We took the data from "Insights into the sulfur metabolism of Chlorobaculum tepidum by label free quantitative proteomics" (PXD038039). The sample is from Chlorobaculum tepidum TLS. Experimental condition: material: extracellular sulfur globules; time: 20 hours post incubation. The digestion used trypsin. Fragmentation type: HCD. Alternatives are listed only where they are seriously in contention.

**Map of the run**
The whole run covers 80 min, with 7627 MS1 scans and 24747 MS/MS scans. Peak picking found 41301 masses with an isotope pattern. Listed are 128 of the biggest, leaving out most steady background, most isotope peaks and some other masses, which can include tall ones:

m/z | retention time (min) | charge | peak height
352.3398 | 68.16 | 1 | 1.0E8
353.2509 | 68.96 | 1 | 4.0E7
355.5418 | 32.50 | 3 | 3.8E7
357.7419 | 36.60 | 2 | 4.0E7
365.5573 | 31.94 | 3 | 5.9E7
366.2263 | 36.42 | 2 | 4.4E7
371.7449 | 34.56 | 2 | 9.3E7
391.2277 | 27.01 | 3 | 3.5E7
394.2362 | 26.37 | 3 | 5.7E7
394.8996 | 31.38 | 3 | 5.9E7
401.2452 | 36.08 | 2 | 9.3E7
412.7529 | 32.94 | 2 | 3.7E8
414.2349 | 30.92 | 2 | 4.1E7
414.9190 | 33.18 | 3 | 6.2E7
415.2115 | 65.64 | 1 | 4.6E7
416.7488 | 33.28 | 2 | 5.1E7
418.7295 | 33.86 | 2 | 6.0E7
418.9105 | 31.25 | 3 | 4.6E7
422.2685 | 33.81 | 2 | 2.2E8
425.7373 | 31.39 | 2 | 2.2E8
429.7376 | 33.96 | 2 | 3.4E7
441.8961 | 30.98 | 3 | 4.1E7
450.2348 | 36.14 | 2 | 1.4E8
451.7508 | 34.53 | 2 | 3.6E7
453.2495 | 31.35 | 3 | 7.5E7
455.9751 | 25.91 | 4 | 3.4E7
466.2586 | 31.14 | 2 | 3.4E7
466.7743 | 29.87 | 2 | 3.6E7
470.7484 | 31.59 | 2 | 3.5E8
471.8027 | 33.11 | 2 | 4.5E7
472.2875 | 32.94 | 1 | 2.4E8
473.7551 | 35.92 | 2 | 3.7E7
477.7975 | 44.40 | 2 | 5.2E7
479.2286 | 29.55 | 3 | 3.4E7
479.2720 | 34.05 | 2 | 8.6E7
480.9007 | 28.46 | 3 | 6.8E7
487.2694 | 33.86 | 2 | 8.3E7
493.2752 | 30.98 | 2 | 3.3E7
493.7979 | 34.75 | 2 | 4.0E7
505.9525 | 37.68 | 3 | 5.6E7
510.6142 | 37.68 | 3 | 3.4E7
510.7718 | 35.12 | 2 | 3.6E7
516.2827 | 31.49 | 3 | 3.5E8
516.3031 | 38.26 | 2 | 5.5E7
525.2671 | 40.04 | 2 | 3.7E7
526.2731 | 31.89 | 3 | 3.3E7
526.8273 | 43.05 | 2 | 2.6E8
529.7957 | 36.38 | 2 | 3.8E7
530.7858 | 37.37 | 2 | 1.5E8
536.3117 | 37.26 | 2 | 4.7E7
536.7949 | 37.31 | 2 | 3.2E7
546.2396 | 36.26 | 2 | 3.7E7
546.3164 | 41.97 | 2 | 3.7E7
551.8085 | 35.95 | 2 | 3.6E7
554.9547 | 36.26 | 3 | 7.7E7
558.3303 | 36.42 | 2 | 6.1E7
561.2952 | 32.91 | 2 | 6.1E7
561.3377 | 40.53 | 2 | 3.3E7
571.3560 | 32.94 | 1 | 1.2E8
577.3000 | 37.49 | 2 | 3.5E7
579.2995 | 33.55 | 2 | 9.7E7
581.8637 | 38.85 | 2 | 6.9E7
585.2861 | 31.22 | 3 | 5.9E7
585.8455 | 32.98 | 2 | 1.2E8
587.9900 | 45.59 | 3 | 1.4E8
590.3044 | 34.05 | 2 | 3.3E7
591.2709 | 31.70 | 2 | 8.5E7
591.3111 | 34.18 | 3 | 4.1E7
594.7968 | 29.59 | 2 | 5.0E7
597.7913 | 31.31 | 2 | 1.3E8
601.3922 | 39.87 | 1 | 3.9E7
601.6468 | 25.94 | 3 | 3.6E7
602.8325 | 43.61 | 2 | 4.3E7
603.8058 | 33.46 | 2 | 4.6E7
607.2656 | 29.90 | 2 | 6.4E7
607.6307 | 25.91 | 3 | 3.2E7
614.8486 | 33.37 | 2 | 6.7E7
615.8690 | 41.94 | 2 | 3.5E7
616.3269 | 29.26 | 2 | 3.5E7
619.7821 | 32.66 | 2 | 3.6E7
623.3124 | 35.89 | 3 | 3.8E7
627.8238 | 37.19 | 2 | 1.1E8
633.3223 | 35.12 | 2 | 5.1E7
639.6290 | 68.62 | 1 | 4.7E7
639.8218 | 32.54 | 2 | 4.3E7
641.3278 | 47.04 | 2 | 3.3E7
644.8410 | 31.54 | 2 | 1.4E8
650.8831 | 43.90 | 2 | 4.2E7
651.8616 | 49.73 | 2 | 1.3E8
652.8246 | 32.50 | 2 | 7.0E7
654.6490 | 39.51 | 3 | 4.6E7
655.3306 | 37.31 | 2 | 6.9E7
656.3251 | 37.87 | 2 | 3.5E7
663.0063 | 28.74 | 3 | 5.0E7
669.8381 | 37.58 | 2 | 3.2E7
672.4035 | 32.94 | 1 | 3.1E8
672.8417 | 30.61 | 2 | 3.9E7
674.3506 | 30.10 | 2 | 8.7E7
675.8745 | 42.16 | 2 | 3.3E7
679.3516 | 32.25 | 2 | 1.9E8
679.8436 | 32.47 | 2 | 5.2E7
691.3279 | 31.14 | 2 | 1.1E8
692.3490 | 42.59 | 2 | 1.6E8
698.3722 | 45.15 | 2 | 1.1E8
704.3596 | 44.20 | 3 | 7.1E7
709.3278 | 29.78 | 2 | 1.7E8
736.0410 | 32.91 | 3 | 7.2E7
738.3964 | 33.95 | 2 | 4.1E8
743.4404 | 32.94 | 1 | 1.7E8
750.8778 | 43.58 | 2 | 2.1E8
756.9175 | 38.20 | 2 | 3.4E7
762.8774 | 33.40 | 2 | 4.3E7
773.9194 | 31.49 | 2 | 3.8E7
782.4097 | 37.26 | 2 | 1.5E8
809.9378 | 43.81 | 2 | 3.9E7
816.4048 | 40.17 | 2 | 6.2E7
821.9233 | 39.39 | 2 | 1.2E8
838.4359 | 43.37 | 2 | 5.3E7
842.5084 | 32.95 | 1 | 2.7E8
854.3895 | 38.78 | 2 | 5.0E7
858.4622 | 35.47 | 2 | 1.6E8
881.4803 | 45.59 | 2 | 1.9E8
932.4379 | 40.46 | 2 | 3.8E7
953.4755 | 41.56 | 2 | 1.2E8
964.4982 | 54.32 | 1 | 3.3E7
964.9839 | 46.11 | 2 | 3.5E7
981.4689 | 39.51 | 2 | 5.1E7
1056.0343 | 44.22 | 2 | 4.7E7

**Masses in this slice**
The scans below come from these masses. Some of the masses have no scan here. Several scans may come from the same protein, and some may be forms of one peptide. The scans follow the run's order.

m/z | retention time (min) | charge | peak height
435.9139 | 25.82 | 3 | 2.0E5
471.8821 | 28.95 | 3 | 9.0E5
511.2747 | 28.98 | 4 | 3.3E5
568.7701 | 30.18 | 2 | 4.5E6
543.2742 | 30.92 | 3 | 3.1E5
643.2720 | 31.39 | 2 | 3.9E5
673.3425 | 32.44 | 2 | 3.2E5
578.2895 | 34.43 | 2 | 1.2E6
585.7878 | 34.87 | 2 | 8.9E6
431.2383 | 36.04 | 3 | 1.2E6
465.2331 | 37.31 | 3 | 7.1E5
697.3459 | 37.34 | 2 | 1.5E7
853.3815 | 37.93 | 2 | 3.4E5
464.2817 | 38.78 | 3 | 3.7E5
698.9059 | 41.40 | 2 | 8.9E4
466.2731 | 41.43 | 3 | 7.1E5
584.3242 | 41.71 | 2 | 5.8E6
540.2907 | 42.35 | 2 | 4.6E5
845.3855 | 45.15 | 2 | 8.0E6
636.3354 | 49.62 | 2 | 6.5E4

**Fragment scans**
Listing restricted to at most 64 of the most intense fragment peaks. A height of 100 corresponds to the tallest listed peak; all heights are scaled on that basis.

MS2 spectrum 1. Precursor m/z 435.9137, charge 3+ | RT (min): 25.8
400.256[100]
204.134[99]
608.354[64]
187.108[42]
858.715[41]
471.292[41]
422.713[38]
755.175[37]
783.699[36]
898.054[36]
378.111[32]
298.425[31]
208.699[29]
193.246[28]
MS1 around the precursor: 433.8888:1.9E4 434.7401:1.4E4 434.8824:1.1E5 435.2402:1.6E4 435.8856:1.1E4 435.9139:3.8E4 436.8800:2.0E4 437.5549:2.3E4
Putative peptide: VDKAGNIHAPVGK
Conf.: 90%
From: Large ribosomal subunit protein uL1 (rplA, Q8KG18)
Fragment matches: y2 = 204.134; y4 = 400.256; y5 = 471.292; y6 = 608.354; a2 = 187.108

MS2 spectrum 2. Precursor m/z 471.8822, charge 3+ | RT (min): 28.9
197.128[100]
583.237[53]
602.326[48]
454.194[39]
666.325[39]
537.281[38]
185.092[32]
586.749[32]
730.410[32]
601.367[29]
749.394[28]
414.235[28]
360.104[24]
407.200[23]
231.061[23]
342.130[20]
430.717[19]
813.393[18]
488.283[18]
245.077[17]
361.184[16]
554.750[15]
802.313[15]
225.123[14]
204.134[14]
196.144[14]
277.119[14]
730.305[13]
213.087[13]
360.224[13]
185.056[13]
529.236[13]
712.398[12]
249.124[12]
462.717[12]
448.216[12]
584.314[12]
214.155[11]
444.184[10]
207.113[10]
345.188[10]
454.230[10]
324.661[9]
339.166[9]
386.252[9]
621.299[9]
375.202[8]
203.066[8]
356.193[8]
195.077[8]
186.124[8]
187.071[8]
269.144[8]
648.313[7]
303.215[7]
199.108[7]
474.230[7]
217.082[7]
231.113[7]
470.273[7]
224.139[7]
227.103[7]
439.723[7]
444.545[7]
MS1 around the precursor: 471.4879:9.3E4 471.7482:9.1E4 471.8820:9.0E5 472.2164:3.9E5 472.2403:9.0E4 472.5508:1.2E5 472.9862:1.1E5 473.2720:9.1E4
Putative peptide: QLDDEFESM[Oxidation]RK
Conf.: 99%
From: DNA-directed RNA polymerase subunit alpha (rpoA, Q8KAJ8)
Fragment matches: y2 = 303.215; y4 = 537.281; y4^2 = 269.144; y5 = 666.325; y6 = 813.393; y6^2 = 407.200; y8^2 = 529.236; y9^2 = 586.749; y3-CH4SO = 386.252; y5-CH4SO = 602.326; y5-H2O = 648.313; y5-H2O^2 = 324.661; y6-CH4SO = 749.394; y6-CH4SO^2 = 375.202; y7-H2O^2 = 462.717; y9-CH4SO^2 = 554.750; b2-H2O = 224.139; b2-NH3 = 225.123; b3-H2O = 339.166; b4-H2O = 454.194; b5-H2O = 583.237; b6-H2O = 730.305; a2 = 214.155; int. DDE = 360.104

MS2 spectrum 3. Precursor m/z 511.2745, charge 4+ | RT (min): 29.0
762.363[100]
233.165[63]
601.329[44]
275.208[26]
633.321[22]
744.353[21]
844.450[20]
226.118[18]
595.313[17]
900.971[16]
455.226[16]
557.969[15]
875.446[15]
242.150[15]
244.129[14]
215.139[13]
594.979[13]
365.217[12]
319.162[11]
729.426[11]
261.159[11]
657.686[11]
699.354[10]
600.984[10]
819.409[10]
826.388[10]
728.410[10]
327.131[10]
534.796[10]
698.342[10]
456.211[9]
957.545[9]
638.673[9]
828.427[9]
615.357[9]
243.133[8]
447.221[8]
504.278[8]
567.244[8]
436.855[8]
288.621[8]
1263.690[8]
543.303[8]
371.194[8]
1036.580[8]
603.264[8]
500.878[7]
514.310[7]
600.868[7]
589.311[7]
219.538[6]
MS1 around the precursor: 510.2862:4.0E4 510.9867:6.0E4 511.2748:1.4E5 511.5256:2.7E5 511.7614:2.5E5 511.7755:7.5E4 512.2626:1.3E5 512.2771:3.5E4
Putative peptide: AGIETDKEIQIDKPNDKK
Conf.: 99%
From: Arginine--tRNA ligase (argS, Q8KGF3)
Fragment matches: y2 = 275.208; y4 = 504.278; y5 = 601.329; y6 = 729.426; y6^2 = 365.217; y7 = 844.450; y8 = 957.545; y9^2 = 543.303; y12^2 = 728.410; y14^3 = 557.969; y15^2 = 900.971; y15^3 = 600.984; y16^3 = 638.673; y17^3 = 657.686; b3 = 242.150; b4 = 371.194; y4-NH3^2 = 244.129; b7-NH3 = 698.342; b8-H2O = 826.388; b16-H2O^2 = 875.446; int. PND = 327.131; int. DKPN = 455.226
Likely also present: FIESVQGDK (2+, m/z 511.76): b2 = 261.159; y3 = 319.162; y4 = 447.221; y6 = 633.321; y7 = 762.363

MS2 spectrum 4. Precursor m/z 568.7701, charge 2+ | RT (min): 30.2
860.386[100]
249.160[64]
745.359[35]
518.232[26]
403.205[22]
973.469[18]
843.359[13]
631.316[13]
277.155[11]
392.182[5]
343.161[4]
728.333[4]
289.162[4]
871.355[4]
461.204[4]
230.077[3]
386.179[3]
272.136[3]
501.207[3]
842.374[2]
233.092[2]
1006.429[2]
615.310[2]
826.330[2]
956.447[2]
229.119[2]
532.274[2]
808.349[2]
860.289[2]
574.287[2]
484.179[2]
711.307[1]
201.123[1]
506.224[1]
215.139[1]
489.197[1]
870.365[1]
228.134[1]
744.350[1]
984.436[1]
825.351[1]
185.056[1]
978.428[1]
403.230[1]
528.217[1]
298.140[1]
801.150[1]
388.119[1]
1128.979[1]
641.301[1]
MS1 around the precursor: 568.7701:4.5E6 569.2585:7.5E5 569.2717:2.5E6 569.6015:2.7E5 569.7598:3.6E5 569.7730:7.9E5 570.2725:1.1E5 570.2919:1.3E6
Putative peptide: YLDNLDNNR
Conf.: 99%
From: Carboxyl-terminal protease (prc, Q8KDJ6)
Fragment matches: y2 = 289.162; y3 = 403.205; y4 = 518.232; y5 = 631.316; y6 = 745.359; y7 = 860.386; y8 = 973.469; b2 = 277.155; b3 = 392.182; b4 = 506.224; y2-NH3 = 272.136; y3-NH3 = 386.179; y4-NH3 = 501.207; y6-NH3 = 728.333; y7-H2O = 842.374; y7-NH3 = 843.359; y8-NH3 = 956.447; b4-NH3 = 489.197; a2 = 249.160; int. LD-CO = 201.123; int. NL = 228.134; int. LD = 229.119; int. DN = 230.077; int. LDN = 343.161

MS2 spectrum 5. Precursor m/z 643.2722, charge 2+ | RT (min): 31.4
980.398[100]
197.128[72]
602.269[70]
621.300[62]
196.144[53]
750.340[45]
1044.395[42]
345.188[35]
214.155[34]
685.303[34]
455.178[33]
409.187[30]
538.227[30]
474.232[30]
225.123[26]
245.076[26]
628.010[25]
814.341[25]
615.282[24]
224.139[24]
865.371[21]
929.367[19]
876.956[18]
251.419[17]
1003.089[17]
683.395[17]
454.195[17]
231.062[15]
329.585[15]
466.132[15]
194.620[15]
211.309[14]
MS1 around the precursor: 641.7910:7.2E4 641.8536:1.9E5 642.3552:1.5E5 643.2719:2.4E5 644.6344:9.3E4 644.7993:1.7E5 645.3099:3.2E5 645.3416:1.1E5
Relative to scan 2, this peptide measures about 128.09 Da lighter. Moved by the same mass: that scan's y4 to 409.187 (y3 here), y5 to 538.227 (y4 here), y6 to 685.303 (y5 here).
Putative peptide: QLDDEFESM[Oxidation]R
Conf.: 99%
From: DNA-directed RNA polymerase subunit alpha (rpoA, Q8KAJ8)
Fragment matches: y3 = 409.187; y4 = 538.227; y5 = 685.303; y6 = 814.341; y7 = 929.367; y8 = 1044.395; y3-CH4SO = 345.188; y4-CH4SO = 474.232; y5-CH4SO = 621.300; y6-CH4SO = 750.340; y7-CH4SO = 865.371; y8-CH4SO = 980.398; b2-H2O = 224.139; b2-NH3 = 225.123; b4-H2O = 454.195; b4-NH3 = 455.178; a2 = 214.155

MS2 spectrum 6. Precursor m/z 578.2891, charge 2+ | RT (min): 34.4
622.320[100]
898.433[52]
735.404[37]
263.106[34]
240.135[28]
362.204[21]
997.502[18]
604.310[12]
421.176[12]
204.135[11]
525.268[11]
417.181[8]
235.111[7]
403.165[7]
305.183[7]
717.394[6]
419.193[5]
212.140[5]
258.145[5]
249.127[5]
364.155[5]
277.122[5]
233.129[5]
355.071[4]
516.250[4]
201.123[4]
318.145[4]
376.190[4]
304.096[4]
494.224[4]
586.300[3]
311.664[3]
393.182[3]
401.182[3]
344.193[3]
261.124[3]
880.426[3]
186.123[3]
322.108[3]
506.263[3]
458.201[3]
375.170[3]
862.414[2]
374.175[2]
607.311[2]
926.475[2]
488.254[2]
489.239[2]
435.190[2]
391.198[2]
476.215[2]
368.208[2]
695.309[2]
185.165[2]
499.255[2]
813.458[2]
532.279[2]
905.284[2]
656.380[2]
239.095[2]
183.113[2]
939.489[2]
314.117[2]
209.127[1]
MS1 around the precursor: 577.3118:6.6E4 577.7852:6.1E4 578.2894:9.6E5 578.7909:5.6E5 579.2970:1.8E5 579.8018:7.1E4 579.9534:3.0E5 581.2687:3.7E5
Putative peptide: GTVM[Dioxidation]LPYGTGK
Conf.: 90%
From: Large ribosomal subunit protein uL1 (rplA, Q8KG18)
Fragment matches: y2 = 204.135; y3 = 305.183; y4 = 362.204; y5 = 525.268; y6 = 622.320; y6^2 = 311.664; y7 = 735.404; y7^2 = 368.208; y8 = 898.433; y9 = 997.502; y9^2 = 499.255; b3 = 258.145; b4 = 421.176; y2-H2O = 186.123; y4-H2O = 344.193; y6-H2O = 604.310; y7-H2O = 717.394; y8-H2O = 880.426; b3-H2O = 240.135; b4-H2O = 403.165; b5-H2O = 516.250; a4 = 393.182; int. TV-H2O = 183.113; int. TV = 201.123; int. PY-CO = 233.129; int. VM[Dioxidation]-CO = 235.111; int. M[Dioxidation]L-CO = 249.127; int. PY = 261.124; int. VM[Dioxidation] = 263.106; int. M[Dioxidation]L = 277.122; int. PYG = 318.145; int. TVM[Dioxidation] = 364.155; int. M[Dioxidation]LP = 374.175; int. VM[Dioxidation]L = 376.190; int. PYGT = 419.193; int. PYGTG = 476.215

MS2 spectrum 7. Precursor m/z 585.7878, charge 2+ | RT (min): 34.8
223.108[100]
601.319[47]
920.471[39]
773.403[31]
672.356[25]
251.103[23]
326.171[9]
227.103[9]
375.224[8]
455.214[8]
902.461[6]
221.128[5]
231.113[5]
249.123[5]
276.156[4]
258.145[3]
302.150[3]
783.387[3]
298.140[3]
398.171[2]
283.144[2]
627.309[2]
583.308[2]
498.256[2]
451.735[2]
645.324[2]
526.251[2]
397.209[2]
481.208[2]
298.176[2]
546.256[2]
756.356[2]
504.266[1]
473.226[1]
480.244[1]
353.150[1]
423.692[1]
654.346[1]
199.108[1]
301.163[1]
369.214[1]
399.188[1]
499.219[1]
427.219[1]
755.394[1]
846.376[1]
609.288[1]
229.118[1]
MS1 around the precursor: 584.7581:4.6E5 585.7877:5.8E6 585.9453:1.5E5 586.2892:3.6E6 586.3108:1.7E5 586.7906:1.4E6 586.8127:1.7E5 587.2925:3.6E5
Putative peptide: SYFTAPEVEK
Conf.: 99%
From: Carboxyl-terminal protease (prc, Q8KDJ6)
Fragment matches: y2 = 276.156; y3 = 375.224; y4 = 504.266; y5 = 601.319; y5^2 = 301.163; y6 = 672.356; y7 = 773.403; y8 = 920.471; b2 = 251.103; b3 = 398.171; b4 = 499.219; y2-H2O = 258.145; y5-H2O = 583.308; y6-H2O = 654.346; y7-H2O = 755.394; y8-H2O = 902.461; y8-H2O^2 = 451.735; b4-H2O = 481.208; a2 = 223.108; int. PE-CO = 199.108; int. FT-CO = 221.128; int. PE = 227.103; int. EV = 229.118; int. FT-H2O = 231.113; int. FT = 249.123; int. APE = 298.140; int. PEV = 326.171; int. APEV = 397.209; int. TAPE = 399.188; int. PEVE = 455.214

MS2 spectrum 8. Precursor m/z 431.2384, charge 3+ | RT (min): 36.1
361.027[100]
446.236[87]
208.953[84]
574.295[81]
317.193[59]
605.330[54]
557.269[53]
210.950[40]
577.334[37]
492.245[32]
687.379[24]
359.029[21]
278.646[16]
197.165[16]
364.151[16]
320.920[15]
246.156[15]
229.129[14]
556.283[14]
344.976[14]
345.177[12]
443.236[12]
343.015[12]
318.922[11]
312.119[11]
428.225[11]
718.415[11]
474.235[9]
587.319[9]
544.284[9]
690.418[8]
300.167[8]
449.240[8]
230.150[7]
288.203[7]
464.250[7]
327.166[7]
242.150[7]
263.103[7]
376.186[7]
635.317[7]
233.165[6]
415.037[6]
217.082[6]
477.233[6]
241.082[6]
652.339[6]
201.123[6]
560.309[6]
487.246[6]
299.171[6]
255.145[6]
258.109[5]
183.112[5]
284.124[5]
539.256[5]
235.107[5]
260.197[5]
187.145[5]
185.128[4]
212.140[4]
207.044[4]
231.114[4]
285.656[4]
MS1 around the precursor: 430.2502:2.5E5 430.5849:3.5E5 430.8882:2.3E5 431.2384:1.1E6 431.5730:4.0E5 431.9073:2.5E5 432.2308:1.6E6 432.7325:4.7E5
Putative peptide: KTDFILQEAAR
Conf.: 99%
From: Carboxyl-terminal protease (prc, Q8KDJ6)
Fragment matches: y2 = 246.156; y3 = 317.193; y4 = 446.236; y5 = 574.295; y6 = 687.379; b2 = 230.150; b3 = 345.177; b4 = 492.245; b5 = 605.330; b6 = 718.415; y2-NH3 = 229.129; y3-NH3 = 300.167; y4-H2O = 428.225; y5-H2O = 556.283; y5-NH3 = 557.269; y5-H2O^2 = 278.646; b2-H2O = 212.140; b3-H2O = 327.166; b4-H2O = 474.235; b5-H2O = 587.319; a4 = 464.250; a5 = 577.334; a6 = 690.418; int. TD = 217.082; int. DF-CO = 235.107; int. LQ = 242.150; int. QE = 258.109; int. DF = 263.103; int. TDF = 364.151; int. DFI = 376.186; int. TDFI = 477.233

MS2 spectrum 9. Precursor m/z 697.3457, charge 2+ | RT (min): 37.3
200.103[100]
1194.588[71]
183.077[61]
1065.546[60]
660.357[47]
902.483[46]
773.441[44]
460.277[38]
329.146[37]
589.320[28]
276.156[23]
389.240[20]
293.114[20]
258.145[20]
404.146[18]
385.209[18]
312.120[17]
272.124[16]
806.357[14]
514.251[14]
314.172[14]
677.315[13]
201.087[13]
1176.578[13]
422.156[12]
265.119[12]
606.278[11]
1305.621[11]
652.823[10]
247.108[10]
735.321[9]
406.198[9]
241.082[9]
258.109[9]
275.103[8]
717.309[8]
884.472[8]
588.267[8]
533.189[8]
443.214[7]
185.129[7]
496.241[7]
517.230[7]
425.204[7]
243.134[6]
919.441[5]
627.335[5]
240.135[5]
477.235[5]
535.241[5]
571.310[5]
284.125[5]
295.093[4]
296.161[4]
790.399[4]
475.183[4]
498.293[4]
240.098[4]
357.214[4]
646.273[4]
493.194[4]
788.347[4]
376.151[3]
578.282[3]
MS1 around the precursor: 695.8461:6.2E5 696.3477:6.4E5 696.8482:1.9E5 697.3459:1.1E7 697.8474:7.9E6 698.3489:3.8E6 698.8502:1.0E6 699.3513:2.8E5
Putative peptide: AQEYELAEAIEK
Conf.: 99%
From: Large ribosomal subunit protein uL1 (rplA, Q8KG18)
Fragment matches: y2 = 276.156; y3 = 389.240; y4 = 460.277; y5 = 589.320; y6 = 660.357; y7 = 773.441; y8 = 902.483; y9 = 1065.546; y10 = 1194.588; b2 = 200.103; b3 = 329.146; y2-H2O = 258.145; y5-H2O = 571.310; y8-H2O = 884.472; y10-H2O = 1176.578; y11-NH3 = 1305.621; y11-H2O^2 = 652.823; b2-NH3 = 183.077; b3-NH3 = 312.120; b4-NH3 = 475.183; b6-NH3 = 717.309; b7-NH3 = 788.347; int. LA = 185.129; int. AE = 201.087; int. QE-H2O = 240.098; int. EL = 243.134; int. QE = 258.109; int. EY-CO = 265.119; int. AEA = 272.124; int. EY-H2O = 275.103; int. EY = 293.114; int. ELA-H2O = 296.161; int. ELA = 314.172; int. LAEA = 385.209; int. EYE-H2O = 404.146; int. YEL = 406.198; int. EYE = 422.156; int. ELAE = 443.214; int. YELA = 477.235; int. EYEL = 535.241

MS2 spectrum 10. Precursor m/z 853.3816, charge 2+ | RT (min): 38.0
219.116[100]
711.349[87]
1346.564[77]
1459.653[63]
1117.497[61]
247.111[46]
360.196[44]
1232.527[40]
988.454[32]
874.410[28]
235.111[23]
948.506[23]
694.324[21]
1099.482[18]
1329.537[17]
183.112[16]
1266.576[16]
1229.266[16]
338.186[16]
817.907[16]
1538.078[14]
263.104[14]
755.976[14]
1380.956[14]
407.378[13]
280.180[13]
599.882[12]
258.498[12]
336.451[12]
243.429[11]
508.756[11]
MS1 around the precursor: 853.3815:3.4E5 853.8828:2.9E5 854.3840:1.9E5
Putative peptide: M[Oxidation]VLNDENYPM[Dioxidation]LYR
Conf.: 85%
Alternative assignments: other (15%)
From: Carboxyl-terminal protease (prc, Q8KDJ6)
Fragment matches: y2 = 338.186; y5 = 711.349; y6 = 874.410; y7 = 988.454; y8 = 1117.497; y9 = 1232.527; y10 = 1346.564; y11 = 1459.653; b2 = 247.111; b3 = 360.196; y5-NH3 = 694.324; y8-H2O = 1099.482; y10-NH3 = 1329.537; b2-CH4SO = 183.112; a2 = 219.116

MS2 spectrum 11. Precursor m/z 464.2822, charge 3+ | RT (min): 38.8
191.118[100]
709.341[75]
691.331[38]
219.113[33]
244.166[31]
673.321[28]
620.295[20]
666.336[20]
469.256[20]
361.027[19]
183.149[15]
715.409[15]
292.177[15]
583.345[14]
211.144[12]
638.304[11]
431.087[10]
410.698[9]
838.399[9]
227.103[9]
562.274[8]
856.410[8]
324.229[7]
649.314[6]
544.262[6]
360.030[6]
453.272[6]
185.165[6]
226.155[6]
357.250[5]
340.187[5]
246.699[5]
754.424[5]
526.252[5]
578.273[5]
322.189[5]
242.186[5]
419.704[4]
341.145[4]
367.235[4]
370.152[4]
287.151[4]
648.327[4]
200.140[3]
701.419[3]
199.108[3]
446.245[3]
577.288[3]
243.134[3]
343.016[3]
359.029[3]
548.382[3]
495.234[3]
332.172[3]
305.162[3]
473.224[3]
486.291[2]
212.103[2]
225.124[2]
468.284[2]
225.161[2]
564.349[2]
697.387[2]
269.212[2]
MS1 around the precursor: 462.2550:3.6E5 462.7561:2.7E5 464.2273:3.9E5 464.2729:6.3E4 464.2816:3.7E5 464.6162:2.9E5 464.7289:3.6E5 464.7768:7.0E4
Putative peptide: LKPLLENPEIPK
Conf.: 90%
From: DNA polymerase I (polA, Q8KBW5)
Fragment matches: y2 = 244.166; y3 = 357.250; y4 = 486.291; y5 = 583.345; y5^2 = 292.177; y6 = 697.387; b2 = 242.186; b8^2 = 453.272; y2-H2O = 226.155; y4-H2O = 468.284; b2-NH3 = 225.161; b5-NH3 = 548.382

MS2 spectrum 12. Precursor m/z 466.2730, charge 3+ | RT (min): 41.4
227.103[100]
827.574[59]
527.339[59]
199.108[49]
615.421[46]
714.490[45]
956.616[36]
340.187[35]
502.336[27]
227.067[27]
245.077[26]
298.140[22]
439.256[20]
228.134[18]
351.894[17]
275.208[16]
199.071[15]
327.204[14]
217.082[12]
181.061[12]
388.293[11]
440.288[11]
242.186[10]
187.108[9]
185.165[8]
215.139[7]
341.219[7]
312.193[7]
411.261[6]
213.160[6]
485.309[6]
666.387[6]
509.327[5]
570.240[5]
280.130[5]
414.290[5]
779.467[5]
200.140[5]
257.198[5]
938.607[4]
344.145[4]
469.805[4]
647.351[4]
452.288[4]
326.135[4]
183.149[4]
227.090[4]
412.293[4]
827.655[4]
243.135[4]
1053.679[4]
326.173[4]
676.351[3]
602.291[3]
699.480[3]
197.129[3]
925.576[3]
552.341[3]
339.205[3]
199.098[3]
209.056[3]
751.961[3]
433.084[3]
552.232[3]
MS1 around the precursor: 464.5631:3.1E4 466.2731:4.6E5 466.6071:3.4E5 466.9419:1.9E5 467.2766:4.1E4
Putative peptide: EDVPEIVLNLKK
Conf.: 99%
From: DNA-directed RNA polymerase subunit alpha (rpoA, Q8KAJ8)
Fragment matches: y2 = 275.208; y3 = 388.293; y4 = 502.336; y5 = 615.421; y6 = 714.490; y7 = 827.574; y7^2 = 414.290; y8 = 956.616; y9 = 1053.679; y9^2 = 527.339; y9^3 = 351.894; b2 = 245.077; b3 = 344.145; b5 = 570.240; y2-H2O = 257.198; y4-NH3 = 485.309; y8-H2O = 938.607; y8-H2O^2 = 469.805; b2-H2O = 227.067; b3-H2O = 326.135; b5-H2O = 552.232; a2 = 217.082; int. IV-CO = 185.165; int. VP = 197.129; int. PE-CO = 199.108; int. LN-CO = 200.140; int. IV = 213.160; int. EI-CO = 215.139; int. PE = 227.103; int. LN = 228.134; int. LK = 242.186; int. EI = 243.135; int. VPE = 326.173; int. VLN = 327.204; int. PEI = 340.187; int. LNL = 341.219; int. VPEI = 439.256; int. IVLN = 440.288; int. PEIVL = 552.341; int. PEIVLN = 666.387

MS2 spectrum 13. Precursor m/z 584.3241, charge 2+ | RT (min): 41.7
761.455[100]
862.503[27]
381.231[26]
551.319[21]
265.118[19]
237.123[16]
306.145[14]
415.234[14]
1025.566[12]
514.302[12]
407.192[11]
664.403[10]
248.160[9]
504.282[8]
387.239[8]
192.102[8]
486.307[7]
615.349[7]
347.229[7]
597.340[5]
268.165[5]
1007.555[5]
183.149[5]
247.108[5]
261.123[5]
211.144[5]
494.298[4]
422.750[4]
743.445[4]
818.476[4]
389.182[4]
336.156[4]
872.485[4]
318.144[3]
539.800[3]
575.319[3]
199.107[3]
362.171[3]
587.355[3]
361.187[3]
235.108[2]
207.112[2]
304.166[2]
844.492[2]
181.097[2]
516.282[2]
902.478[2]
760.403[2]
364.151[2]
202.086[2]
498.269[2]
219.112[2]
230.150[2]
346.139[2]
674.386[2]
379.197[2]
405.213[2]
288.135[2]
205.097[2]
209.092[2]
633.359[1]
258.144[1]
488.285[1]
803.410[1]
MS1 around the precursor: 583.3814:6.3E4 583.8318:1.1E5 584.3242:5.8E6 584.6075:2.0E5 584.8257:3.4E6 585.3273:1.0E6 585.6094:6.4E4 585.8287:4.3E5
Putative peptide: AAYTPLGFVTK
Conf.: 99%
From: Carboxyl-terminal protease (prc, Q8KDJ6)
Fragment matches: y2 = 248.160; y3 = 347.229; y4 = 494.298; y5 = 551.319; y6 = 664.403; y7 = 761.455; y7^2 = 381.231; y8 = 862.503; y9 = 1025.566; b3 = 306.145; b4 = 407.192; y2-H2O = 230.150; y7-H2O = 743.445; y8-H2O = 844.492; y8-H2O^2 = 422.750; y9-H2O = 1007.555; y9-H2O^2 = 504.282; y10-H2O^2 = 539.800; b3-H2O = 288.135; b4-H2O = 389.182; b8-H2O = 803.410; b9-H2O = 902.478; a4 = 379.197; parent-H2O^2 = 575.319; int. TP-H2O = 181.097; int. PL-CO = 183.149; int. TP = 199.107; int. GF = 205.097; int. AY-CO = 207.112; int. PL = 211.144; int. AY = 235.108; int. YT-CO = 237.123; int. YT-H2O = 247.108; int. YT = 265.118; int. PLG = 268.165; int. GFV = 304.166; int. AYT-H2O = 318.144; int. AYT = 336.156; int. YTP = 362.171; int. GFVT = 405.213; int. PLGF = 415.234; int. PLGFV = 514.302; int. PLGFVT = 615.349

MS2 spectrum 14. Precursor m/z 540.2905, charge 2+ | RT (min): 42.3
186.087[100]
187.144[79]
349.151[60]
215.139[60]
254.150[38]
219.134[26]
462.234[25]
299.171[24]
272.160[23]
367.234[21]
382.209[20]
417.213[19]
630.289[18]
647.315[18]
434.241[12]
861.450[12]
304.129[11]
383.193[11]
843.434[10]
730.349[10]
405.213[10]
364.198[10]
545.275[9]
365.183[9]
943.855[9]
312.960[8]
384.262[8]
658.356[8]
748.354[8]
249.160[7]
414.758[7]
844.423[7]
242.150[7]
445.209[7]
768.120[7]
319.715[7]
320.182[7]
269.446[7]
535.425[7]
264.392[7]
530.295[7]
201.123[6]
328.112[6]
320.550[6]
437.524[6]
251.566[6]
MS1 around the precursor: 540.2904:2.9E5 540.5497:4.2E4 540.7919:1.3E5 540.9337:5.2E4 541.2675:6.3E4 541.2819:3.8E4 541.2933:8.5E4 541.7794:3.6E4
Putative peptide: GQYLQGITIS
Conf.: 99%
From: Large ribosomal subunit protein uL1 (rplA, Q8KG18)
Fragment matches: y2 = 219.134; y3 = 320.182; b2 = 186.087; b3 = 349.151; b4 = 462.234; b6 = 647.315; b8 = 861.450; y2-H2O = 201.123; b4-NH3 = 445.209; b6-NH3 = 630.289; b8-H2O = 843.434; b8-NH3 = 844.423; a4 = 434.241; int. GIT-H2O = 254.150; int. GIT = 272.160; int. LQG = 299.171; int. QYL = 405.213

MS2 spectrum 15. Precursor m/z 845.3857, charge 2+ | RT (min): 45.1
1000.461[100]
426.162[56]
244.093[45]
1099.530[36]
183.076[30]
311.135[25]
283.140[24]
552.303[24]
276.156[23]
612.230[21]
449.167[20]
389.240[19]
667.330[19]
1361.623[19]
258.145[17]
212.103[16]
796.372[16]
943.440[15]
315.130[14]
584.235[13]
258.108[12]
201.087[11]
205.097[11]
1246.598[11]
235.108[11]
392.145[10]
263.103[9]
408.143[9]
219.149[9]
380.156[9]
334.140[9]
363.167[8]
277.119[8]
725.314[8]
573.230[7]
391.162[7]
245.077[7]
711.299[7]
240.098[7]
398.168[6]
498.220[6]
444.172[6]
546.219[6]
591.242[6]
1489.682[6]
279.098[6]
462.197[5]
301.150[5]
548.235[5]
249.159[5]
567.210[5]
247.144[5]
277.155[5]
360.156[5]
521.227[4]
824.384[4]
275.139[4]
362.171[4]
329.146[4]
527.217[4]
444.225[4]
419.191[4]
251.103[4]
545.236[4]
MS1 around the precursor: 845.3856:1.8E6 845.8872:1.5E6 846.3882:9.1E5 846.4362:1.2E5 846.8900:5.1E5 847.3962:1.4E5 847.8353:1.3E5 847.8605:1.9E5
Putative peptide: EAGADFVGFEDYIEK
Conf.: 99%
From: Large ribosomal subunit protein uL1 (rplA, Q8KG18)
Fragment matches: y2 = 276.156; y3 = 389.240; y4 = 552.303; y5 = 667.330; y6 = 796.372; y7 = 943.440; y8 = 1000.461; y9 = 1099.530; y10 = 1246.598; y11 = 1361.623; y13 = 1489.682; b2 = 201.087; b3 = 258.108; b4 = 329.146; b5 = 444.172; b6 = 591.242; y2-H2O = 258.145; b2-H2O = 183.076; b3-H2O = 240.098; b4-H2O = 311.135; b5-H2O = 426.162; b6-H2O = 573.230; a4 = 301.150; int. GF = 205.097; int. FV-CO = 219.149; int. DF-CO = 235.108; int. GAD = 244.093; int. ED = 245.077; int. FV = 247.144; int. YI-CO = 249.159; int. DY-CO = 251.103; int. DF = 263.103; int. FE = 277.119; int. YI = 277.155; int. DY = 279.098; int. AGAD = 315.130; int. ADF = 334.140; int. DFV = 362.171; int. GADF = 391.162; int. FED = 392.145; int. EDY = 408.143; int. DFVG = 419.191; int. GFED = 449.167; int. EDYI = 521.227

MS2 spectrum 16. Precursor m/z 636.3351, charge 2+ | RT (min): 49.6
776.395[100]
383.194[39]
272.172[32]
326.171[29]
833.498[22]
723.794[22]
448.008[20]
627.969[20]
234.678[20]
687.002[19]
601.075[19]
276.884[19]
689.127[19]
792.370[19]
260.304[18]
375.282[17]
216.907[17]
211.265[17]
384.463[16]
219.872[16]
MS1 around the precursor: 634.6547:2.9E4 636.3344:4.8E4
Putative peptide: [Gln->pyro-Glu]-QTIGIFEVEPR
Conf.: 90%
From: DNA polymerase I (polA, Q8KBW5)
Fragment matches: y2 = 272.172; y6 = 776.395; b3 = 326.171; b4 = 383.194

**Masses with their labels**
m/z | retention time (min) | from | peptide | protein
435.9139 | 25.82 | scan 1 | VDKAGNIHAPVGK | rplA
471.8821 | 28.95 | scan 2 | QLDDEFESM[Oxidation]RK | rpoA
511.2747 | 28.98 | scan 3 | AGIETDKEIQIDKPNDKK | argS
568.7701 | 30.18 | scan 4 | YLDNLDNNR | prc
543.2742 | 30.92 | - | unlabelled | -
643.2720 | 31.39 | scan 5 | QLDDEFESM[Oxidation]R | rpoA
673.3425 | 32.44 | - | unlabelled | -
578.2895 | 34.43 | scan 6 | GTVM[Dioxidation]LPYGTGK | rplA
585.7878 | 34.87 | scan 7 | SYFTAPEVEK | prc
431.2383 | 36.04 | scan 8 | KTDFILQEAAR | prc
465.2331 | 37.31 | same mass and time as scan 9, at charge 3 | AQEYELAEAIEK | rplA
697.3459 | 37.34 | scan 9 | AQEYELAEAIEK | rplA
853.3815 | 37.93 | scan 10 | M[Oxidation]VLNDENYPM[Dioxidation]LYR | prc
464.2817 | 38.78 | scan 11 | LKPLLENPEIPK | polA
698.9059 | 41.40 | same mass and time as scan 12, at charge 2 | EDVPEIVLNLKK | rpoA
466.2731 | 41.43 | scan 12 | EDVPEIVLNLKK | rpoA
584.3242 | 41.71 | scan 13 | AAYTPLGFVTK | prc
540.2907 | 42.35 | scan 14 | GQYLQGITIS | rplA
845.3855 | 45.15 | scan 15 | EAGADFVGFEDYIEK | rplA
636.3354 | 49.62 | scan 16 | [Gln->pyro-Glu]-QTIGIFEVEPR | polA

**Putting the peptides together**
- Scans 1, 6, 9, 14 and 15: 5 peptides of Large ribosomal subunit protein uL1 (rplA, Q8KG18). These scans cover residues 18-29, 61-71, 89-103, 165-177 and 206-215 of its 231 residues.
- Scans 2, 5 and 12: 3 peptides of DNA-directed RNA polymerase subunit alpha (rpoA, Q8KAJ8). These scans cover residues 75-86 and 244-254 of its 328 residues.
- Scans 4, 7, 8, 10 and 13: 5 peptides of Carboxyl-terminal protease (prc, Q8KDJ6). These scans cover residues 52-70, 424-436, 551-561 and 633-643 of its 675 residues.
- Scans 11 and 16: 2 peptides of DNA polymerase I (polA, Q8KBW5). These scans cover residues 426-437 and 502-512 of its 950 residues.